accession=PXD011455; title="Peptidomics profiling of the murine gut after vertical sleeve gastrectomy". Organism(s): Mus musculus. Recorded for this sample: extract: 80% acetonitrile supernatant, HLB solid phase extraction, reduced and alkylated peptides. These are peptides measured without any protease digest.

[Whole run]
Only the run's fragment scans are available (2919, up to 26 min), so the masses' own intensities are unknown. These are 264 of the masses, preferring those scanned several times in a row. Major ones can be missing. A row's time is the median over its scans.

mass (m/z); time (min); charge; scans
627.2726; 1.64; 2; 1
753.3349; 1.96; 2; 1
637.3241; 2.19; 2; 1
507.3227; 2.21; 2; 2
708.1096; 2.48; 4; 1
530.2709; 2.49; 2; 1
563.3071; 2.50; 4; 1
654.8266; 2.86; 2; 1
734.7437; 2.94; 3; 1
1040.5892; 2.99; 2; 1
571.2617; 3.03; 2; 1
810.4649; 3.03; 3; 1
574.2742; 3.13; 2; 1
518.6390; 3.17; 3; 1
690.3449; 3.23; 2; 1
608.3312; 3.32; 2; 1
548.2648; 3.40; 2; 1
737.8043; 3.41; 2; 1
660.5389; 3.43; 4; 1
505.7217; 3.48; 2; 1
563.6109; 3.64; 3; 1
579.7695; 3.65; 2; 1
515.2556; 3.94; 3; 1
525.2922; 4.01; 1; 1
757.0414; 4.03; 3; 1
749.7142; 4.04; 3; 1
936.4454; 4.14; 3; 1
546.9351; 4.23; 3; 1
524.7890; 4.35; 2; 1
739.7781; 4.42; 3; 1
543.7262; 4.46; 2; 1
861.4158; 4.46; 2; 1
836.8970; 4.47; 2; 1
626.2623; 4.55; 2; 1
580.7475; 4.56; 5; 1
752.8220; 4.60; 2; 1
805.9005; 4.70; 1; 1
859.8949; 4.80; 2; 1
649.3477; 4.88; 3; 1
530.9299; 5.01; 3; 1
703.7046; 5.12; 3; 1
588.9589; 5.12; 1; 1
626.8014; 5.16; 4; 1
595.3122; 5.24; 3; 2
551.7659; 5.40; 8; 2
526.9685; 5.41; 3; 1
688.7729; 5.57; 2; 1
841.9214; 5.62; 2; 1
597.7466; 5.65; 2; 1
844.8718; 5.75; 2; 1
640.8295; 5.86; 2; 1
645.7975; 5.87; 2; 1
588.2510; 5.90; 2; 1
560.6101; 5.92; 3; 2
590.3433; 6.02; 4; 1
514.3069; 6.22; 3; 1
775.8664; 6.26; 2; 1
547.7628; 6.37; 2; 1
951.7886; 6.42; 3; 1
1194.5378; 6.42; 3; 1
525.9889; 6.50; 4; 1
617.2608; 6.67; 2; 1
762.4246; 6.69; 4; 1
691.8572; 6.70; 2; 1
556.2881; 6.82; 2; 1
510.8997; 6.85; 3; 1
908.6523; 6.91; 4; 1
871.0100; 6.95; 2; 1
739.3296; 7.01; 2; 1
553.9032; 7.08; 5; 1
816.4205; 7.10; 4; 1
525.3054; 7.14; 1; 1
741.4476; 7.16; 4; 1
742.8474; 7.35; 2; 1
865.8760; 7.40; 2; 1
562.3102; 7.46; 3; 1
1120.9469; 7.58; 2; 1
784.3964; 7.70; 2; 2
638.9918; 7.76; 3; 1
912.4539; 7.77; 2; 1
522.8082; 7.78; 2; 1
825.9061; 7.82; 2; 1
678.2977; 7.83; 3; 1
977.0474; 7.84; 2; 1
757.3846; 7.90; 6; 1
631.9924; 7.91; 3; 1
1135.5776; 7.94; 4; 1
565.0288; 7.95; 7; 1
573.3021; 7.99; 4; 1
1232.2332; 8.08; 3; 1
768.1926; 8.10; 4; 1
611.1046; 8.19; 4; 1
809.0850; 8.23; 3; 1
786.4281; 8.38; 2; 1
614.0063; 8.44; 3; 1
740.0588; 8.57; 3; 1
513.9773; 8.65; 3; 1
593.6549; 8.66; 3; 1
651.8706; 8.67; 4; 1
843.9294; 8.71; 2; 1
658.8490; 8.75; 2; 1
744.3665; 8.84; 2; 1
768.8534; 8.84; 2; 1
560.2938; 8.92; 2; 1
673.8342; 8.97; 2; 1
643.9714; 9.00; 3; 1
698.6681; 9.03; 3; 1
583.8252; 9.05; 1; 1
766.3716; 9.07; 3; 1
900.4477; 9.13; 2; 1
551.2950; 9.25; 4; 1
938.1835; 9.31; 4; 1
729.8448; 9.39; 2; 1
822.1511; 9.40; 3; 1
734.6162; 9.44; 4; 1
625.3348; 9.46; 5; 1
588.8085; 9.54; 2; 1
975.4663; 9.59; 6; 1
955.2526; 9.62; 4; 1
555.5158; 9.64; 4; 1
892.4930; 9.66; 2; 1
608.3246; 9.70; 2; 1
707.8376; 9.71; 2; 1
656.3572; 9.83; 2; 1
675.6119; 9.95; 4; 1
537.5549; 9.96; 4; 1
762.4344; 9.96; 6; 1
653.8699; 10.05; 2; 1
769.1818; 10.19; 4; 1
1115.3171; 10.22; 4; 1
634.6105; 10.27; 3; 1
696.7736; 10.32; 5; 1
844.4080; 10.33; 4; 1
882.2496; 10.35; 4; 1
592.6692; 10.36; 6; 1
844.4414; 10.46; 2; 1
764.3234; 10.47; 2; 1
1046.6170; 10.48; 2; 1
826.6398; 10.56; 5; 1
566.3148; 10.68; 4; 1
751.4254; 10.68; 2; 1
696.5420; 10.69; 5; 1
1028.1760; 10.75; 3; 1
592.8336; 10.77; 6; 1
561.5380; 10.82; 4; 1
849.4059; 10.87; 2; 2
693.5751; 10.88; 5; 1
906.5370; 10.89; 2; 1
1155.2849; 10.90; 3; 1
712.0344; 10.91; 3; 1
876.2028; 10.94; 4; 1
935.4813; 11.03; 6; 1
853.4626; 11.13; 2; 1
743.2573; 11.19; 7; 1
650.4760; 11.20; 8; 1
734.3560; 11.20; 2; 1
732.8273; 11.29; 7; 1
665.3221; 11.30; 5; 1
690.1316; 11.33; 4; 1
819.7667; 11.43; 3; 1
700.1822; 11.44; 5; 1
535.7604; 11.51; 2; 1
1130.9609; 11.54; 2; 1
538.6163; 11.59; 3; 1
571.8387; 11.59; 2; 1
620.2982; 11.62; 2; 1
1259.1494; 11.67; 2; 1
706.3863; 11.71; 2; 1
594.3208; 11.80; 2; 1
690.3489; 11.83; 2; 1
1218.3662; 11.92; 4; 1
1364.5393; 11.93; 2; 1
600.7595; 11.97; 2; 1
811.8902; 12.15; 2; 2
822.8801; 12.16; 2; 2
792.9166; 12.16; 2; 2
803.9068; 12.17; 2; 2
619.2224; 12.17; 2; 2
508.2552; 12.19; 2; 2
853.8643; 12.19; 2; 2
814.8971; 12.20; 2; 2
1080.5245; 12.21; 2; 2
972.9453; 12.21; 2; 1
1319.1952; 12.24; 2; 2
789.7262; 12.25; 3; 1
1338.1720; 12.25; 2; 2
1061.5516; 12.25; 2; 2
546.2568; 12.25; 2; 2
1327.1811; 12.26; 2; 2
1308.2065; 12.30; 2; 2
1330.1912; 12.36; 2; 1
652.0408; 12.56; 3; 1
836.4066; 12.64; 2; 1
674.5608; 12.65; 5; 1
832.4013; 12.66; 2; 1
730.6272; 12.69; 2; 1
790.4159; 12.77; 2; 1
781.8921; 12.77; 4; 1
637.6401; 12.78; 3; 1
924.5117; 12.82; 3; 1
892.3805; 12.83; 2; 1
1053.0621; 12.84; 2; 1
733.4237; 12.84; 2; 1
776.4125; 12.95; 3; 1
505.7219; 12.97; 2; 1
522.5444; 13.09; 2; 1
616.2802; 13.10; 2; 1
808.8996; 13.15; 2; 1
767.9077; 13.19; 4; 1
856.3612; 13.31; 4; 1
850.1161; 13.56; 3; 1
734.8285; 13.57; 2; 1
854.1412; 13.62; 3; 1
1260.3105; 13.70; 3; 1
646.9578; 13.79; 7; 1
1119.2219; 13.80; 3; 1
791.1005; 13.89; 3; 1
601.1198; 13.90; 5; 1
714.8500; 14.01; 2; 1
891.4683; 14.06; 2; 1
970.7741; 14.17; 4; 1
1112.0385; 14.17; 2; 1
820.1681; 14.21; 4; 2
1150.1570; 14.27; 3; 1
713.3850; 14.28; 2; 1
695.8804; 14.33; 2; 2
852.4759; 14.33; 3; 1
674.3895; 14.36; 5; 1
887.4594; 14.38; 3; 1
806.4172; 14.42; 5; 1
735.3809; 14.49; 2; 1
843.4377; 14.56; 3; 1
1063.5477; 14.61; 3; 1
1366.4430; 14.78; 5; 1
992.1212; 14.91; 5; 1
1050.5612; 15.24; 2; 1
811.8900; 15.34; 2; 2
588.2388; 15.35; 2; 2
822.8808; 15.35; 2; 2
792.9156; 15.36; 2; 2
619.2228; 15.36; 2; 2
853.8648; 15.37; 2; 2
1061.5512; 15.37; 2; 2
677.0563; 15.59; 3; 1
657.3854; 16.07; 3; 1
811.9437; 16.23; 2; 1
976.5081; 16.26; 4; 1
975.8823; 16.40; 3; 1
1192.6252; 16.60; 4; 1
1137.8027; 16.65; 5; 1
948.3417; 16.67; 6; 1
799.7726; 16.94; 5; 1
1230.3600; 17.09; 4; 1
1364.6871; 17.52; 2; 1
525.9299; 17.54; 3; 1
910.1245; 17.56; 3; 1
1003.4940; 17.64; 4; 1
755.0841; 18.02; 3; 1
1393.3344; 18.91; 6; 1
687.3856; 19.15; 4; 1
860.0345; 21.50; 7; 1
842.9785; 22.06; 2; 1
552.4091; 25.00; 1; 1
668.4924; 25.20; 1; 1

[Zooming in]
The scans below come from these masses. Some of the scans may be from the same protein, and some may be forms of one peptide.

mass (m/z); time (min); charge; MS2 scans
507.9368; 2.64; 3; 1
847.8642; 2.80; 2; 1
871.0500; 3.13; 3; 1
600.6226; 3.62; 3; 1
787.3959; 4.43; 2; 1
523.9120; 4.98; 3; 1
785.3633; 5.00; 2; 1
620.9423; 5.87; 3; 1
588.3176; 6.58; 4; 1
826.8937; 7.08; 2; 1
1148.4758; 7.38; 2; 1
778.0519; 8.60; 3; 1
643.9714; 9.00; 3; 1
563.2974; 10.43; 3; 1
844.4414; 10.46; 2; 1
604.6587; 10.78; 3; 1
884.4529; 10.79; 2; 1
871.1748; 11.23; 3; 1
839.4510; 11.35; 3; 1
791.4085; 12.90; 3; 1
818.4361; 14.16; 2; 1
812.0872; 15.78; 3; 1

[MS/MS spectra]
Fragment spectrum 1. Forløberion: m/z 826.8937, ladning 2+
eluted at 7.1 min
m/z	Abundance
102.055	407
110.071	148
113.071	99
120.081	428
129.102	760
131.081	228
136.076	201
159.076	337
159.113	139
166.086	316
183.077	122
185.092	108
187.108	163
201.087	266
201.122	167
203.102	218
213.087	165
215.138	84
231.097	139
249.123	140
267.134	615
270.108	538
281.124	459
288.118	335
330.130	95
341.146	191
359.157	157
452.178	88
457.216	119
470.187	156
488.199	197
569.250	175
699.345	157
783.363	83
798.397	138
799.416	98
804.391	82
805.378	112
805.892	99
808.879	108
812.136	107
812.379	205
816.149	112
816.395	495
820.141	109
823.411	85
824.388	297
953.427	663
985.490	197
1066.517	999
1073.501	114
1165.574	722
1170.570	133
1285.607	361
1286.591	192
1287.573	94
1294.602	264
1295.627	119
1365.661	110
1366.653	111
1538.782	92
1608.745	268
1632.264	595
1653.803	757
Annotation:
166.086 → y1 +F
267.134 → y2 +T
824.388 → y7
953.427 → y8 +E
1066.517 → y9 +L
1165.574 → y10 +V
1365.661 → y12 +AE
159.076 → b2 +GT
288.118 → b3 +E
359.157 → b4 +A
488.199 → b5 +E
985.490 → b9
1170.570 → b11 +AN
1285.607 → b12 +D
249.123 → y2-H2O
270.108 → b3-H2O
341.146 → b4-H2O
470.187 → b5-H2O
569.250 → b6-H2O
131.081 → a2
183.077 → int(EA-H2O)
185.092 → int(TT-H2O)
201.087 → int(EA)
203.102 → int(TT)
213.087 → int(TE-H2O)
231.097 → int(TE)
330.130 → int(EAE)
457.216 → int(RAND)
102.055 → imm. E
120.081 → imm. F
1366.653 → y12 M+1
Top candidate: GTEAEVLERANDTTF
Conf.: almost certain, 99%
Protein: 4-trimethylaminobutyraldehyde dehydrogenase (Aldh9a1, Q9JLJ2)

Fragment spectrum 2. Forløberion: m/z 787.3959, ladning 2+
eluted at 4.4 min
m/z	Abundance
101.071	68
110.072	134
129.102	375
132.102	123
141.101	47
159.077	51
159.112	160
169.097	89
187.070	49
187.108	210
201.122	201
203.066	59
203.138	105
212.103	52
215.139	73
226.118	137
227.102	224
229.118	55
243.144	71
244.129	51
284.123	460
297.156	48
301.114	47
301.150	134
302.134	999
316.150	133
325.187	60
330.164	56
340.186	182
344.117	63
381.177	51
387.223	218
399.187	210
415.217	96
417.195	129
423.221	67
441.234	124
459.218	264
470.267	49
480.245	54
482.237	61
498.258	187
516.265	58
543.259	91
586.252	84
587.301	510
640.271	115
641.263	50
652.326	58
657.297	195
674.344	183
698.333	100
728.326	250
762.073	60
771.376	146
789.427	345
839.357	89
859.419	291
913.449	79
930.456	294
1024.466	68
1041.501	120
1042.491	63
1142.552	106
Annotation:
132.102 → y1 +L
203.138 → y2 +A
674.344 → y6
859.419 → y8 +AN
930.456 → y9 +A
187.108 → b2 +VS
302.134 → b3 +D
415.217 → b4 +L
516.265 → b5 +T
1041.501 → y10-NH3
1142.552 → y11-NH3
169.097 → b2-H2O
284.123 → b3-H2O
498.258 → b5-H2O
698.333 → b7-NH3
159.112 → a2
387.223 → a4
159.077 → int(DA-CO)
187.070 → int(DA)
201.122 → int(DL-CO)
203.066 → int(SD)
215.139 → int(LT)
229.118 → int(DL)
243.144 → int(NK)
301.114 → int(NDA)
301.150 → int(TQA)
316.150 → int(SDL)
330.164 → int(DLT)
344.117 → int(NND)
417.195 → int(SDLT)
101.071 → imm. Q
Top candidate: VSDLTQAANKNNDAL
Conf.: almost certain, 99%
Protein: Desmin (Des, P31001)

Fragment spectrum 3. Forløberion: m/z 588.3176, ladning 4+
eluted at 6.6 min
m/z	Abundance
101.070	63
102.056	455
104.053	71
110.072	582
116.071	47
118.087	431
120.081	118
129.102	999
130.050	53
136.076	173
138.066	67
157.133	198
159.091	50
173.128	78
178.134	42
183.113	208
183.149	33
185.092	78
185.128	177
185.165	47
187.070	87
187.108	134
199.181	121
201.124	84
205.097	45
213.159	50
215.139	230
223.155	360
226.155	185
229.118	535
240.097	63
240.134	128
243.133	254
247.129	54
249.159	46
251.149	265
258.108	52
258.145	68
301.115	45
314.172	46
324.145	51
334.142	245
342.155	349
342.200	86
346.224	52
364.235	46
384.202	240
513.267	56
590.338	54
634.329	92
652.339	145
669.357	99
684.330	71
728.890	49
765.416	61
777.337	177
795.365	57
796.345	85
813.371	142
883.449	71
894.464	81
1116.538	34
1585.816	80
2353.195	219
Annotation:
334.142 → y3 +PSM
777.337 → y7
1116.538 → y10 +NPK
728.890 → y13++ +KIV
1585.816 → y14 +E
251.149 → b2 +HI
364.235 → b3 +I
652.339 → b6 +SSN
765.416 → b7 +L
894.464 → b8 +E
346.224 → b3-H2O
634.329 → b6-H2O
223.155 → a2
669.357 → int(PKGEEK)
102.056 → imm. E
104.053 → imm. M
110.072 → imm. H
Top candidate: HIISSNLEKIVNPKGEEKPSM
Conf.: highly likely, 90%
Protein: Proteasome activator complex subunit 2 (Psme2, P97372)

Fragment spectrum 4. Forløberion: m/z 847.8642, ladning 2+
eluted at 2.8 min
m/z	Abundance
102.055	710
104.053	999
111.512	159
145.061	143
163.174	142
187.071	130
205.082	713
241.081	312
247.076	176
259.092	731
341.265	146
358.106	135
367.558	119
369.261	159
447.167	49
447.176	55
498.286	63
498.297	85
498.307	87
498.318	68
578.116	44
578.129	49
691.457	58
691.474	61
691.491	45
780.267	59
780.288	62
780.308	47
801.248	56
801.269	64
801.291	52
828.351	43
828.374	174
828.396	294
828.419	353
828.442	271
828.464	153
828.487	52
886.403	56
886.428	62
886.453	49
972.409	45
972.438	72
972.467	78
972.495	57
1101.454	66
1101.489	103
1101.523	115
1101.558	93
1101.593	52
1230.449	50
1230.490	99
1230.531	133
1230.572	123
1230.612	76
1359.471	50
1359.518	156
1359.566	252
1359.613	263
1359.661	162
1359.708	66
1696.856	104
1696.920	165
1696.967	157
Annotation:
205.082 → y2 +DA
369.261 → b3 +RVI
498.307 → b4 +E
828.419 → b7 +NTD
972.467 → b9 +GS
1101.523 → b10 +E
1230.572 → b11 +E
1359.613 → b12 +E
187.071 → y2-H2O
341.265 → a3
102.055 → imm. E
104.053 → imm. M
Top candidate: RVIENTDGSEEEMDA
Conf.: almost certain, 99%
Protein: Myosin-11 (Myh11, O08638)

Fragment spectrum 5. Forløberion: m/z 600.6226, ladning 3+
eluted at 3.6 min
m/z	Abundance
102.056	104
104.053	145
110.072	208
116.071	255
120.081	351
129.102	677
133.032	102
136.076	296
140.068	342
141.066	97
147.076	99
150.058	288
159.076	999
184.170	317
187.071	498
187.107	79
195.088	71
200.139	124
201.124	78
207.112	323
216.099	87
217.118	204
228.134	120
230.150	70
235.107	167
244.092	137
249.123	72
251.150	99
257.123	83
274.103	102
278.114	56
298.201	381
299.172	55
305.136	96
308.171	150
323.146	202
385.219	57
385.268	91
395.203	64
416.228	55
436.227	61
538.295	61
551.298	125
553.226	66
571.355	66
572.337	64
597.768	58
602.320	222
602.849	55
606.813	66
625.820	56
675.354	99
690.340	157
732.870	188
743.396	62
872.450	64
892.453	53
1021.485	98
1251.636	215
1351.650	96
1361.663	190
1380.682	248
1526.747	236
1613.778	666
Annotation:
150.058 → y1 +M
892.453 → y7
1021.485 → y8 +E
625.820 → y10++ +TK
690.340 → y11++ +E
1526.747 → y12 +F
1613.778 → y13 +S
187.071 → b2 +DA
274.103 → b3 +S
1361.663 → y11-H2O
159.076 → a2
102.056 → imm. E
104.053 → imm. M
120.081 → imm. F
Top candidate: DASFETKESRKEELM
Conf.: almost certain, 98%
Protein: Destrin (Dstn, Q9R0P5)

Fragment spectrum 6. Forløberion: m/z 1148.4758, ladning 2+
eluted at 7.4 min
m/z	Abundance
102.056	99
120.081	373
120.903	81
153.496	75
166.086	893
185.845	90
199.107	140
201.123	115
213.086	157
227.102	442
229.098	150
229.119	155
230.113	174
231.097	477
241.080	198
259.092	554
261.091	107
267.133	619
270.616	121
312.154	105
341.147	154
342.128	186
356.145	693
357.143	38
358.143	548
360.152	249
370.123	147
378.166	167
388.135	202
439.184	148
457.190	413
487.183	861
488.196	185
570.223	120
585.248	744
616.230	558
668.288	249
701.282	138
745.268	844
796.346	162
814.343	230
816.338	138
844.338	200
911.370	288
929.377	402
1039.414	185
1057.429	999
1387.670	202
Annotation:
166.086 → y1 +F
267.133 → y2 +T
227.102 → b2 +PE
356.145 → b3 +E
457.190 → b4 +T
585.248 → b5 +Q
814.343 → b7 +TQ
929.377 → b8 +D
1057.429 → b9 +Q
378.166 → y3-H2O
439.184 → b4-H2O
668.288 → b6-H2O
796.346 → b7-H2O
911.370 → b8-H2O
1039.414 → b9-H2O
199.107 → a2
201.123 → int(EV-CO)
213.086 → int(ET-H2O)
229.098 → int(PM)
229.119 → int(EV)
230.113 → int(TQ)
231.097 → int(ET)
241.080 → int(EE-H2O)
259.092 → int(EE)
261.091 → int(ME)
358.143 → int(PME)
370.123 → int(EEE-H2O)
388.135 → int(EEE)
487.183 → int(PMEE)
488.196 → int(EETQ)
745.268 → int(PMEEEE)
102.056 → imm. E
120.081 → imm. F
Top candidate: PEETQTQDQPMEEEEVETF
Conf.: almost certain, 99%
Protein: Heat shock protein HSP 90-alpha (Hsp90aa1, P07901)

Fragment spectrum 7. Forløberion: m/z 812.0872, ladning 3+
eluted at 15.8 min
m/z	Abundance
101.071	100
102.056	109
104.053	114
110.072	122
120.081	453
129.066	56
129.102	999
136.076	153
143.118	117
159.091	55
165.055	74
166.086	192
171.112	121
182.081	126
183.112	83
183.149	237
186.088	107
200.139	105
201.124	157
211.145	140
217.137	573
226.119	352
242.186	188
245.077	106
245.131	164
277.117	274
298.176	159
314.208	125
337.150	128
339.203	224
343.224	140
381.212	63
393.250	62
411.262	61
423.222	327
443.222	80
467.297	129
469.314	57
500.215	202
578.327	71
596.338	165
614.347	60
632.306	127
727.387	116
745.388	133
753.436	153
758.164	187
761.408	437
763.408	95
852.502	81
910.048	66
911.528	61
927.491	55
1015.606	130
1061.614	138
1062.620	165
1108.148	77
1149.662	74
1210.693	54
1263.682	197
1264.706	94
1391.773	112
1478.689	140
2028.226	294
Annotation:
166.086 → y1 +F
423.222 → y3 +KE
761.408 → y6 +PQL
381.212 → y6++
245.131 → b2 +MI
632.306 → b7
745.388 → b8 +I
277.117 → y2-H2O
727.387 → b8-H2O
927.491 → b10-H2O
217.137 → a2
314.208 → int(IIS)
339.203 → int(PQL)
467.297 → int(PQLK)
596.338 → int(PQLKE)
101.071 → imm. Q
102.056 → imm. E
104.053 → imm. M
120.081 → imm. F
Top candidate: MITSAAGIISLLDEEEPQLKEF
Conf.: highly likely, 90%
Protein: 26S proteasome non-ATPase regulatory subunit 1 (Psmd1, Q3TXS7)

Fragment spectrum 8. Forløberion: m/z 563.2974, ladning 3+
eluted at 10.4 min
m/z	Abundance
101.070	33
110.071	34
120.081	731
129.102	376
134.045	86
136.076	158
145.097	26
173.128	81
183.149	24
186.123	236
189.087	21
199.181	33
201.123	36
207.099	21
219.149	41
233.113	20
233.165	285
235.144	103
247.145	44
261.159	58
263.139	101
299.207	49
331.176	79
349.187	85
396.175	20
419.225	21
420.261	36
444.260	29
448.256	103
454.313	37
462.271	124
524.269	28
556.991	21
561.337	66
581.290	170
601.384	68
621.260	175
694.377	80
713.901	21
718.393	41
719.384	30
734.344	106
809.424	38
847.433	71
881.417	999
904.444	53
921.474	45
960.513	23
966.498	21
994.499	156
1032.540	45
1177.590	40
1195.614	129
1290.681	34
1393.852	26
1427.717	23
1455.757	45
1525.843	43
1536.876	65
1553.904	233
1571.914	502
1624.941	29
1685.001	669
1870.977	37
Annotation:
134.045 → y1 +D
233.113 → y2 +V
396.175 → y3 +Y
524.269 → y4 +K
581.290 → y5 +G
694.377 → y6 +L
1427.717 → y12
261.159 → b2 +FL
881.417 → b7
994.499 → b8 +I
1455.757 → b12
331.176 → b5-H2O++
719.384 → b12-H2O++
233.165 → a2
966.498 → a8
186.123 → int(GK)
235.144 → int(YV-CO)
263.139 → int(YV)
299.207 → int(LGK)
349.187 → int(GKY)
448.256 → int(GKYV)
462.271 → int(LGKY)
120.081 → imm. F
136.076 → imm. Y
Top candidate: FLFRDSDILGKYVD
Conf.: almost certain, 99%
Protein: 10 kDa heat shock protein, mitochondrial (Hspe1, Q64433)

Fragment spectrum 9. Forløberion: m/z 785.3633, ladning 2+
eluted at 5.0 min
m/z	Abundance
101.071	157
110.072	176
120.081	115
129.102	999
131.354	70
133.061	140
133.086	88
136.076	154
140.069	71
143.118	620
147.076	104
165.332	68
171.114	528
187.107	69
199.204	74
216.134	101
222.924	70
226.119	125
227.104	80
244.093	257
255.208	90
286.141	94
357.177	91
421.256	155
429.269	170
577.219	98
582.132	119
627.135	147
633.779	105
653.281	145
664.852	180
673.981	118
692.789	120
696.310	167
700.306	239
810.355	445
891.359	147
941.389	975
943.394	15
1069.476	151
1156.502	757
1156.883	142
Annotation:
421.256 → y3 +RVF
696.310 → y5 +C[Carbamidomethyl]D
810.355 → y6 +N
941.389 → y7 +M
1069.476 → y8 +K
1156.502 → y9 +S
700.306 → y11++ +DQ
171.114 → b2 +GL
286.141 → b3 +D
653.281 → b11++
633.779 → y10-H2O++
143.118 → a2
216.134 → int(SK)
244.093 → int(DQ)
357.177 → int(LDQ)
101.071 → imm. Q
120.081 → imm. F
Top candidate: GLDQSKMNC[Carbamidomethyl]DRVF
Conf.: almost certain, 99%
Protein: Heterogeneous nuclear ribonucleoprotein L (Hnrnpl, Q8R081)

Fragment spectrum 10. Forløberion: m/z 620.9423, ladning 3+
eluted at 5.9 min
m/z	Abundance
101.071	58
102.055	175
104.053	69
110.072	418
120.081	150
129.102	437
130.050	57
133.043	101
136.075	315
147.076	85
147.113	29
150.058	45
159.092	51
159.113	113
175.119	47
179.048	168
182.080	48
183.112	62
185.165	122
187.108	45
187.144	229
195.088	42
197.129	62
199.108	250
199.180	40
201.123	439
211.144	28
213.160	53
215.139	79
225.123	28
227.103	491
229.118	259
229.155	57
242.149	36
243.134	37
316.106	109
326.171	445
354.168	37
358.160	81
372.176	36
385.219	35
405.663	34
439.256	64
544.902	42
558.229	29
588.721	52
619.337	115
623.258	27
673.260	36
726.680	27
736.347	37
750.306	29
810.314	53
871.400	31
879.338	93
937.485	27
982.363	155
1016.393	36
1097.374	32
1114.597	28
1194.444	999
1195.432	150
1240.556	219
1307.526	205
Annotation:
179.048 → y1 +C[Carbamidomethyl]
316.106 → y2 +H
558.229 → y4 +LE
673.260 → y5 +D
810.314 → y6 +H
405.663 → y6++
982.363 → y8 +GD
1097.374 → y9 +D
1194.444 → y10 +P
1307.526 → y11 +L
544.902 → y14+++ +PEV
229.118 → b2 +VE
326.171 → b3 +P
588.721 → y10-H2O++
201.123 → a2
185.165 → int(VL-CO)
199.108 → int(EP-CO)
211.144 → int(LP)
213.160 → int(VL)
215.139 → int(LE-CO)
225.123 → int(LE-H2O)
227.103 → int(EP)
243.134 → int(LE)
358.160 → int(DLE)
439.256 → int(PEVL)
102.055 → imm. E
110.072 → imm. H
133.043 → imm. C(cam)
Top candidate: VEPEVLPDGDHDLEHC[Carbamidomethyl]
Conf.: almost certain, 99%
Protein: Fructose-bisphosphate aldolase B (Aldob, Q91Y97)

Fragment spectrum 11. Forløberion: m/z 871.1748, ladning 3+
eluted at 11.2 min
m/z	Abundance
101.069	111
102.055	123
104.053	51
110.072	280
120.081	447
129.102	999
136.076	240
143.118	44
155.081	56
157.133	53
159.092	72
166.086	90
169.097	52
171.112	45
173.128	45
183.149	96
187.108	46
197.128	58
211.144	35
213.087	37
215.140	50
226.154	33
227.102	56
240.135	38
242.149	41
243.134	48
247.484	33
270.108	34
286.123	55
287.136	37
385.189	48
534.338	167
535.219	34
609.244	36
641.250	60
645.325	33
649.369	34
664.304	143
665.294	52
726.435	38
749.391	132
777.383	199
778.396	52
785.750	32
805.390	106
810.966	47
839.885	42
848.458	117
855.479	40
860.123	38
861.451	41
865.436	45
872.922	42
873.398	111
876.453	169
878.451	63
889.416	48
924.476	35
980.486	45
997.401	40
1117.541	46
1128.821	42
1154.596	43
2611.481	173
Annotation: no ion series assigned
Top candidate: unassigned

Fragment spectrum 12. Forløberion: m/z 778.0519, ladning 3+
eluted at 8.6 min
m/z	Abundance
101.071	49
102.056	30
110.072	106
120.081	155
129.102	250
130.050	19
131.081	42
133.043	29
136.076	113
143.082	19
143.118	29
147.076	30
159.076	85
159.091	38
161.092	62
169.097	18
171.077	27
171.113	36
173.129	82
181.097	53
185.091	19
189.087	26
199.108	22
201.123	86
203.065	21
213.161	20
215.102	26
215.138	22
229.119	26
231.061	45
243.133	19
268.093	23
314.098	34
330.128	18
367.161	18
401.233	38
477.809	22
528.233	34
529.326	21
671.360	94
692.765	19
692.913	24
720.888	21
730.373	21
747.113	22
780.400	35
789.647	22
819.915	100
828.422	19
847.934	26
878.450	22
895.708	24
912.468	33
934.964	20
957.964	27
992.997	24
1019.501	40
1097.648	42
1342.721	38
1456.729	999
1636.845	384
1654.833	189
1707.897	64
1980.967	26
Annotation:
161.092 → y2 +AA
401.233 → b3 +RMI
201.123 → b3++
529.326 → b4 +K
1097.648 → b10
671.360 → b12++ +ED
1456.729 → b13 +D
1654.833 → b15 +PT
934.964 → b17++ +VD
143.082 → y2-H2O
1636.845 → b15-H2O
131.081 → int(SA-CO)
143.118 → int(LG-CO)
159.076 → int(SA)
171.077 → int(TS-H2O)
171.113 → int(LG)
181.097 → int(PT-H2O)
189.087 → int(TS)
199.108 → int(PT)
203.065 → int(DD-CO)
215.102 → int(VD)
229.119 → int(ID)
231.061 → int(DD)
330.128 → int(VDD)
528.233 → int(PTVDD)
102.056 → imm. E
Top candidate: RMIKLGLGIDEDDPTVDDTSAA
Conf.: highly likely, 90%
Protein: Heat shock protein HSP 90-alpha (Hsp90aa1, P07901)

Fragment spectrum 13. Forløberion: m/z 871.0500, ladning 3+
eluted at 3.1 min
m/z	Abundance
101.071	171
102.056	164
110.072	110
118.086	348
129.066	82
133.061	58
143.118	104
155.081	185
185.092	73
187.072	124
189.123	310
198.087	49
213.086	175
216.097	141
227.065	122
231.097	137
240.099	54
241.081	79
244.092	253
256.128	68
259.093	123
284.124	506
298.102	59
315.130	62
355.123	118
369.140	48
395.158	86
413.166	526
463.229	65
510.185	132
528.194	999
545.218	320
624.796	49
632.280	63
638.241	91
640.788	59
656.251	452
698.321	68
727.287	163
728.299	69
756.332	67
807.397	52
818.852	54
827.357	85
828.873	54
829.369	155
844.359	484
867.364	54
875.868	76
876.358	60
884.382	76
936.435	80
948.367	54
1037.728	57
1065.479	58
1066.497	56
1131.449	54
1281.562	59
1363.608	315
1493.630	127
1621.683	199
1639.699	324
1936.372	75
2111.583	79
Annotation:
118.086 → y1 +V
189.123 → y2 +A
844.359 → y8
213.086 → b2 +DP
463.229 → b4 +IH
807.397 → b7 +KTD
936.435 → b8 +E
1065.479 → b9 +E
640.788 → b11++ +TN
1639.699 → b14 +TEE
884.382 → b15++ +Q
632.280 → b11-NH3++
1363.608 → b12-H2O
1493.630 → b13-NH3
1621.683 → b14-H2O
875.868 → b15-NH3++
185.092 → a2
284.124 → int(PGE)
315.130 → int(DQA)
413.166 → int(PGEE)
528.194 → int(PGEED)
656.251 → int(PGEEDQ)
101.071 → imm. Q
102.056 → imm. E
110.072 → imm. H
Top candidate: DPIHKTDEETNTEEQPGEEDQAV
Conf.: highly likely, 90%
Protein: Alpha-defensin 5 (Defa5, P28312)

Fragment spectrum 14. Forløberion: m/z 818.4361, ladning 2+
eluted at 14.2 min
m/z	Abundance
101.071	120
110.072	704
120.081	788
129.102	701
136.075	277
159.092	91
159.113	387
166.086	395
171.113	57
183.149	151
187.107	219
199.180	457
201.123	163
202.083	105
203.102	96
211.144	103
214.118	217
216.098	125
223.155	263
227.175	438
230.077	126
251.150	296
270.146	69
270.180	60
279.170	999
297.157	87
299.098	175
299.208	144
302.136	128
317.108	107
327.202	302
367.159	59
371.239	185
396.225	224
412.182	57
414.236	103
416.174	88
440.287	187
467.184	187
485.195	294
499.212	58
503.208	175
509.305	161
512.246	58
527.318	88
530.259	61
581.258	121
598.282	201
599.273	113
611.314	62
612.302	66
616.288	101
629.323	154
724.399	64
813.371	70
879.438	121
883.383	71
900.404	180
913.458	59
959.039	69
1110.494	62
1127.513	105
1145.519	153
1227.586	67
Annotation:
166.086 → y1 +F
279.170 → y2 +L
187.107 → b2 +SV
302.136 → b3 +D
416.174 → b4 +N
503.208 → b5 +S
616.288 → b6 +I
485.195 → b5-H2O
598.282 → b6-H2O
599.273 → b6-NH3
813.371 → b8-H2O
900.404 → b9-H2O
1227.586 → b13-NH3
159.113 → a2
214.118 → int(GGV)
270.180 → int(GVI)
299.098 → int(DNS-H2O)
317.108 → int(DNS)
327.202 → int(IGGV)
101.071 → imm. Q
120.081 → imm. F
Top candidate: SVDNSISQSIGGVILF
Conf.: highly likely, 90%
Protein: Fructose-bisphosphate aldolase B (Aldob, Q91Y97)

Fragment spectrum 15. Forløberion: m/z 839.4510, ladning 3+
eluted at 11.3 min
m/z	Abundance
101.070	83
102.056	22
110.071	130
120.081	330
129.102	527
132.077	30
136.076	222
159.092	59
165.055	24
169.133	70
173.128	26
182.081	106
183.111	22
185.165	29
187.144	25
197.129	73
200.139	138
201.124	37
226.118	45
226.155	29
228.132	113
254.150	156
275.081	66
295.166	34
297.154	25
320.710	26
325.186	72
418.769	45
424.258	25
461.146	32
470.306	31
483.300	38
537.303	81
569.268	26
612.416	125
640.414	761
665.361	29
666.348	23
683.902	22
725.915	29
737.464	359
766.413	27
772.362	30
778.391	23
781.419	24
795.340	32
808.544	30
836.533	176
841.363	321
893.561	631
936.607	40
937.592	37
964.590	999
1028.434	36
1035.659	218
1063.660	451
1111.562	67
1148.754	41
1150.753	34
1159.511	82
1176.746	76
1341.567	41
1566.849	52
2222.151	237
Annotation:
182.081 → y1 +Y
295.166 → y2 +L
537.303 → y4 +KN
665.361 → y6 +GA
766.413 → y7 +T
470.306 → b4
640.414 → b6 +GL
320.710 → b6++
737.464 → b7 +P
836.533 → b8 +V
418.769 → b8++
893.561 → b9 +G
964.590 → b10 +A
1063.660 → b11 +V
1176.746 → b12 +I
725.915 → b14++ +NC[Carbamidomethyl]
2222.151 → b22
612.416 → a6
808.544 → a8
1035.659 → a11
1148.754 → a12
169.133 → int(PV-CO)
173.128 → int(IS-CO)
183.111 → int(IS-H2O)
197.129 → int(PV)
200.139 → int(AK)
201.124 → int(IS)
228.132 → int(IN)
254.150 → int(PVG)
275.081 → int(NC[Carbamidomethyl])
325.186 → int(PVGA)
424.258 → int(PVGAV)
461.146 → int(NC[Carbamidomethyl]AD)
136.076 → imm. Y
Top candidate: RISLGLPVGAVINC[Carbamidomethyl]ADNTGAKNLY
Conf.: almost certain, 99%
Protein: Large ribosomal subunit protein uL14 (Rpl23, P62830)

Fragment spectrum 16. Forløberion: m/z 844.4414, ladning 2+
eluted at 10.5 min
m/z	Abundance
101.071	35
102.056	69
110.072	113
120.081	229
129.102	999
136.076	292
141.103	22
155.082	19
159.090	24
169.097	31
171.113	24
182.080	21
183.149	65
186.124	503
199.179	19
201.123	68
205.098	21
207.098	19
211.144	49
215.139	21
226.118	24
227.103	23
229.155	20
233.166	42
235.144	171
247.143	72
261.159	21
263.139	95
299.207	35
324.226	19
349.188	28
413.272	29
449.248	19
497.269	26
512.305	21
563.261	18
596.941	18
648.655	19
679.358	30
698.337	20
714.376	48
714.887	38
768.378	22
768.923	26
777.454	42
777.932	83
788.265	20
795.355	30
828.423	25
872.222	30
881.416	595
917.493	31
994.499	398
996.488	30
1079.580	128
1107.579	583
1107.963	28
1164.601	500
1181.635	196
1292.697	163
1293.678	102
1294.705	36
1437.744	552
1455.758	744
The same neutral mass as scan 8, in a different charge state and at about the same time. The peaks in common include scan 8's b2, b7, b8 and b12.
Annotation:
261.159 → b2 +FL
679.358 → b5 +FRD
881.416 → b7 +SD
994.499 → b8 +I
1107.579 → b9 +L
1164.601 → b10 +G
1292.697 → b11 +K
1455.758 → b12 +Y
1437.744 → b12-H2O
768.923 → b13-H2O++
233.166 → a2
1079.580 → a9
171.113 → int(LG)
186.124 → int(GK)
235.144 → int(YV-CO)
263.139 → int(YV)
299.207 → int(LGK)
349.188 → int(GKY)
120.081 → imm. F
136.076 → imm. Y
Top candidate: FLFRDSDILGKYVD
Conf.: almost certain, 99%
Protein: 10 kDa heat shock protein, mitochondrial (Hspe1, Q64433)

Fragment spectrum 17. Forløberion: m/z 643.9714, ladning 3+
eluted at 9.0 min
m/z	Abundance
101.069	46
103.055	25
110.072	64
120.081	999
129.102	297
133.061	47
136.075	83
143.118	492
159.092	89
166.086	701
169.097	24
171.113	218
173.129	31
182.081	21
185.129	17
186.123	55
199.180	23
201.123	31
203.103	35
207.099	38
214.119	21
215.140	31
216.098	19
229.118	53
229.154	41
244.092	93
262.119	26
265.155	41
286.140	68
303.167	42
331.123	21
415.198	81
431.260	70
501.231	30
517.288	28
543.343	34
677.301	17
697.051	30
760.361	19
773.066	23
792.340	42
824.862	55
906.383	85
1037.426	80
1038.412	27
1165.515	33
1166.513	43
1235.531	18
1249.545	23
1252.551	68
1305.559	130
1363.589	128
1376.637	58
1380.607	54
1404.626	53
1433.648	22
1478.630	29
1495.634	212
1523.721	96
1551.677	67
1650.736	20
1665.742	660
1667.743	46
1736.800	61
Annotation:
166.086 → y1 +F
265.155 → y2 +V
171.113 → b2 +GL
286.140 → b3 +D
501.231 → b5 +QS
760.361 → b7 +KM
1305.559 → b11
1404.626 → b12 +V
1551.677 → b13 +F
1665.742 → b14 +N
824.862 → b14-NH3++
143.118 → a2
1376.637 → a12
186.123 → int(NV-CO)
201.123 → int(LD-CO)
214.119 → int(NV)
216.098 → int(QS)
229.118 → int(LD)
244.092 → int(DQ)
262.119 → int(FN)
331.123 → int(DQS)
517.288 → int(RVFN)
101.069 → imm. Q
120.081 → imm. F
Top candidate: GLDQSKMNC[Carbamidomethyl]DRVFNVF
Conf.: almost certain, 99%
Protein: Heterogeneous nuclear ribonucleoprotein L (Hnrnpl, Q8R081)

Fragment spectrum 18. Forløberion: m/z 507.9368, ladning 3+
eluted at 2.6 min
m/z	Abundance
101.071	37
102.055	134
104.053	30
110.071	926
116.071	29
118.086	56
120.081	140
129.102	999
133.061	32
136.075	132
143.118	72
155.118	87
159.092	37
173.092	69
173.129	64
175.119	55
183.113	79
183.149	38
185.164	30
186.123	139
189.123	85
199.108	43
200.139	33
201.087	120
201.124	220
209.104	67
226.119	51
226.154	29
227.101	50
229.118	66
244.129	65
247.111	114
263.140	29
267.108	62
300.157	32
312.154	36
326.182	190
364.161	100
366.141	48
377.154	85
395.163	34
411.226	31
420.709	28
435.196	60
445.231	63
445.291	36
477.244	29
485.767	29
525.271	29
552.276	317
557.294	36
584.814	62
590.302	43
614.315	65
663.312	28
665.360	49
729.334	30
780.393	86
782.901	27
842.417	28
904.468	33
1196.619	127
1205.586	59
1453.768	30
Annotation:
118.086 → y1 +V
189.123 → y2 +A
326.182 → y3 +H
552.276 → y5 +PE
665.360 → y6 +L
780.393 → y7 +D
200.139 → b2 +KA
557.294 → b5 +EVE
614.315 → b6 +G
485.767 → b9++ +KDL
1196.619 → b11 +PE
183.113 → b2-NH3
312.154 → b3-NH3
411.226 → b4-NH3
420.709 → b8-NH3++
477.244 → b9-NH3++
590.302 → b11-NH3++
300.157 → int(AEV)
364.161 → int(PEH)
435.196 → int(PEHA)
102.055 → imm. E
110.071 → imm. H
Top candidate: KAEVEGKDLPEHAV
Conf.: almost certain, 99%
Protein: Heterogeneous nuclear ribonucleoprotein U (Hnrnpu, Q8VEK3)

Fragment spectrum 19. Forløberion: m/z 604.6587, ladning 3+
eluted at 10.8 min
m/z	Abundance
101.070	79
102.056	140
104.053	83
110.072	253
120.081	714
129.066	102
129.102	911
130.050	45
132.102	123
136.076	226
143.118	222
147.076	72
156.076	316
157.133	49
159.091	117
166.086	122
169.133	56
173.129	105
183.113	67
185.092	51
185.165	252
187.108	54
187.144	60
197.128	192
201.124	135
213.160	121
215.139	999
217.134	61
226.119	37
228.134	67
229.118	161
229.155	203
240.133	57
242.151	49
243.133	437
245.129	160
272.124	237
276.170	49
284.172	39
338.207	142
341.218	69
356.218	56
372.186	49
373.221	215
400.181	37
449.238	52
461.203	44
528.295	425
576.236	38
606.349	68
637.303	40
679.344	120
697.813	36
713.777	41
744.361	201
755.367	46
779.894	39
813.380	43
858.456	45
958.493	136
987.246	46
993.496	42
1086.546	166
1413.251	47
Annotation:
156.076 → y1 +H
284.172 → y2 +K
528.295 → y4 +PF
744.361 → y6 +TD
958.493 → y8 +TI
1086.546 → y10 +GA
679.344 → y13++ +GDV
243.133 → b2 +EI
356.218 → b3 +L
338.207 → b3-H2O
102.056 → a1
215.139 → a2
101.070 → int(GA-CO)
129.066 → int(GA)
185.165 → int(LV-CO)
213.160 → int(LV)
217.134 → int(PF-CO)
228.134 → int(VGA)
245.129 → int(PF)
272.124 → int(VGD)
276.170 → int(FK)
373.221 → int(PFK)
461.203 → int(TDPF)
110.072 → imm. H
120.081 → imm. F
Top candidate: EILVGDVGATITDPFKH
Conf.: almost certain, 99%
Protein: Destrin (Dstn, Q9R0P5)

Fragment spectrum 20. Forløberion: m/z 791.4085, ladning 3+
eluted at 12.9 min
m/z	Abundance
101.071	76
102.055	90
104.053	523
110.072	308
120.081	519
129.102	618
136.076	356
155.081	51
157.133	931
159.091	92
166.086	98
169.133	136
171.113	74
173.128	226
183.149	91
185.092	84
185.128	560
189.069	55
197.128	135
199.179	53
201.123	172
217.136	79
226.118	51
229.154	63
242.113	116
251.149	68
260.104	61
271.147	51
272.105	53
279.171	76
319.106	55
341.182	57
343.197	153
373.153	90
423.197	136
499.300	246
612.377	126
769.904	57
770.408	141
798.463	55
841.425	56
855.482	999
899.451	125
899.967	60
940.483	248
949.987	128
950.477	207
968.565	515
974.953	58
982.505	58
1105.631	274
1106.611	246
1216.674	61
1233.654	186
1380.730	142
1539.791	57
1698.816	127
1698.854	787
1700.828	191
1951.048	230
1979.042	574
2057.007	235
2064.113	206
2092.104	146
Annotation:
343.197 → y4
499.300 → y5 +R
612.377 → y6 +I
798.463 → y7 +W
855.482 → y8 +G
968.565 → y9 +L
1105.631 → y10 +H
1380.730 → y12 +FQ
769.904 → y14++ +SA
1698.854 → y15 +C[Carbamidomethyl]
899.451 → y16++ +V
949.987 → y17++ +T
2057.007 → y19 +GT
185.128 → b2 +AL
171.113 → y2-H2O
1216.674 → y11-NH3
841.425 → y15-NH3++
157.133 → a2
155.081 → int(PG)
173.128 → int(TV-CO)
189.069 → int(MG)
201.123 → int(TV)
251.149 → int(HL)
260.104 → int(VC[Carbamidomethyl])
319.106 → int(C[Carbamidomethyl]SA)
101.071 → imm. Q
104.053 → imm. M
110.072 → imm. H
120.081 → imm. F
159.091 → imm. W
Top candidate: ALMGTTVC[Carbamidomethyl]SAFQHLGWIRPGLG
Conf.: almost certain, 99%
Protein: Glutathione S-transferase 3, mitochondrial (Mgst3, Q9CPU4)

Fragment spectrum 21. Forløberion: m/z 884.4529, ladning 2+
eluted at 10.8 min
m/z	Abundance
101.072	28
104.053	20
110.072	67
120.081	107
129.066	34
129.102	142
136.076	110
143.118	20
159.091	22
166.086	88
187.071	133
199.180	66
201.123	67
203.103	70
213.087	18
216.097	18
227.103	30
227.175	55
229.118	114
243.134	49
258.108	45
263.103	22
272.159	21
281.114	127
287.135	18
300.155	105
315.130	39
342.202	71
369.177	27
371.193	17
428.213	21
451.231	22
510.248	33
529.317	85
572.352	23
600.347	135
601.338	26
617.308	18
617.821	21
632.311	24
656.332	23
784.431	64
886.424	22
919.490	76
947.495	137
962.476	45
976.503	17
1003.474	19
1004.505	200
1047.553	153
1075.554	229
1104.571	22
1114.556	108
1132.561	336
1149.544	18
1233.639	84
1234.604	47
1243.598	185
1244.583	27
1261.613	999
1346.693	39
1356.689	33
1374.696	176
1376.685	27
Annotation:
166.086 → y1 +F
281.114 → y2 +D
272.159 → b3 +LGT
529.317 → b5 +TR
600.347 → b6 +A
784.431 → b8 +PS
947.495 → b9 +Y
1004.505 → b10 +G
1075.554 → b11 +A
1132.561 → b12 +G
1261.613 → b13 +E
1374.696 → b14 +L
263.103 → y2-H2O
1114.556 → b12-H2O
1243.598 → b13-H2O
1244.583 → b13-NH3
1356.689 → b14-H2O
143.118 → a2
572.352 → a6
1047.553 → a11
101.072 → int(GA-CO)
129.066 → int(GA)
187.071 → int(GE)
199.180 → int(LL-CO)
201.123 → int(LD-CO)
203.103 → int(TT)
227.175 → int(LL)
229.118 → int(LD)
243.134 → int(EL)
258.108 → int(AGE)
300.155 → int(GEL)
315.130 → int(GAGE)
342.202 → int(LLD)
371.193 → int(AGEL)
120.081 → imm. F
136.076 → imm. Y
Top candidate: LGTTRAPSYGAGELLDF
Conf.: almost certain, 99%
Protein: Desmin (Des, P31001)

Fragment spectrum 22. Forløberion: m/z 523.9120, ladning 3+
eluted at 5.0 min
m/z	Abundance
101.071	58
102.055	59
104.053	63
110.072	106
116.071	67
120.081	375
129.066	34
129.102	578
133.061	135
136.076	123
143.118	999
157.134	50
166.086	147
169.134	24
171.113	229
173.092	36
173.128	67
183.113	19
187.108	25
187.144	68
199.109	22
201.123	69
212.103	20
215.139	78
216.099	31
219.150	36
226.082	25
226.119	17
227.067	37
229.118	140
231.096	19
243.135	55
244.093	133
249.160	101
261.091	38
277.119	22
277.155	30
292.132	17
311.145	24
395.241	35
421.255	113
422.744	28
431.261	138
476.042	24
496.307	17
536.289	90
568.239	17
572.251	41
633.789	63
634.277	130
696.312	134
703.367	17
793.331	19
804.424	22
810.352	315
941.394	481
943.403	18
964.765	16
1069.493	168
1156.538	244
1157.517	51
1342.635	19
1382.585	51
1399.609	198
The same neutral mass as scan 9, in a different charge state and at about the same time. Shared peaks include scan 9's b2, y3, y5, y6, y7 and y8.
Annotation:
166.086 → y1 +F
421.255 → y3 +RV
536.289 → y4 +D
696.312 → y5 +C[Carbamidomethyl]
810.352 → y6 +N
941.394 → y7 +M
1069.493 → y8 +K
1399.609 → y11 +DQS
171.113 → b2 +GL
793.331 → y6-NH3
633.789 → y10-H2O++
634.277 → y10-NH3++
1382.585 → y11-NH3
143.118 → a2
201.123 → int(LD-CO)
216.099 → int(QS)
229.118 → int(LD)
244.093 → int(DQ)
101.071 → imm. Q
104.053 → imm. M
120.081 → imm. F
Top candidate: GLDQSKMNC[Carbamidomethyl]DRVF
Conf.: almost certain, 99%
Protein: Heterogeneous nuclear ribonucleoprotein L (Hnrnpl, Q8R081)

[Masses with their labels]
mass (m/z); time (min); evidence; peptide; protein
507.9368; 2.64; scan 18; KAEVEGKDLPEHAV; Hnrnpu
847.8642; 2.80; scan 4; RVIENTDGSEEEMDA; Myh11
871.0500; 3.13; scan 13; DPIHKTDEETNTEEQPGEEDQAV; Defa5
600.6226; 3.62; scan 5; DASFETKESRKEELM; Dstn
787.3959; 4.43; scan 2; VSDLTQAANKNNDAL; Des
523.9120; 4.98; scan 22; GLDQSKMNC[Carbamidomethyl]DRVF; Hnrnpl
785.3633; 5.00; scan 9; GLDQSKMNC[Carbamidomethyl]DRVF; Hnrnpl
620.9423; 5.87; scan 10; VEPEVLPDGDHDLEHC[Carbamidomethyl]; Aldob
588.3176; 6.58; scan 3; HIISSNLEKIVNPKGEEKPSM; Psme2
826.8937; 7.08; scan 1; GTEAEVLERANDTTF; Aldh9a1
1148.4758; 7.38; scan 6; PEETQTQDQPMEEEEVETF; Hsp90aa1
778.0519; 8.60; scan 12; RMIKLGLGIDEDDPTVDDTSAA; Hsp90aa1
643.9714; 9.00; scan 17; GLDQSKMNC[Carbamidomethyl]DRVFNVF; Hnrnpl
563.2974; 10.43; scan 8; FLFRDSDILGKYVD; Hspe1
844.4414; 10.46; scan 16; FLFRDSDILGKYVD; Hspe1
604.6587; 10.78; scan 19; EILVGDVGATITDPFKH; Dstn
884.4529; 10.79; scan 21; LGTTRAPSYGAGELLDF; Des
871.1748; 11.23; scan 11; unknown; -
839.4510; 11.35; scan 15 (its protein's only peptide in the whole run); RISLGLPVGAVINC[Carbamidomethyl]ADNTGAKNLY; Rpl23 (rests on one peptide)
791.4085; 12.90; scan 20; ALMGTTVC[Carbamidomethyl]SAFQHLGWIRPGLG; Mgst3
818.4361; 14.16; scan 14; SVDNSISQSIGGVILF; Aldob
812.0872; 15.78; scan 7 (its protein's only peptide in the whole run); MITSAAGIISLLDEEEPQLKEF; Psmd1 (rests on one peptide)

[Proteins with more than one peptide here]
- Scans 2 and 21: 2 peptides of Desmin (Des, P31001). These scans cover residues 74-90 and 299-313 of its 469 residues.
- Scans 5 and 19: 2 peptides of Destrin (Dstn, Q9R0P5). These scans cover residues 54-70 and 86-100 of its 165 residues.
- Scans 6 and 12: 2 peptides of Heat shock protein HSP 90-alpha (Hsp90aa1, P07901). These scans cover residues 2-20 and 691-712 of its 733 residues.
- Scans 9, 17 and 22: 2 peptides of Heterogeneous nuclear ribonucleoprotein L (Hnrnpl, Q8R081). These scans cover residues 385-400 of its 586 residues.
- Scans 10 and 14: 2 peptides of Fructose-bisphosphate aldolase B (Aldob, Q91Y97). These scans cover residues 65-80 and 187-202 of its 364 residues.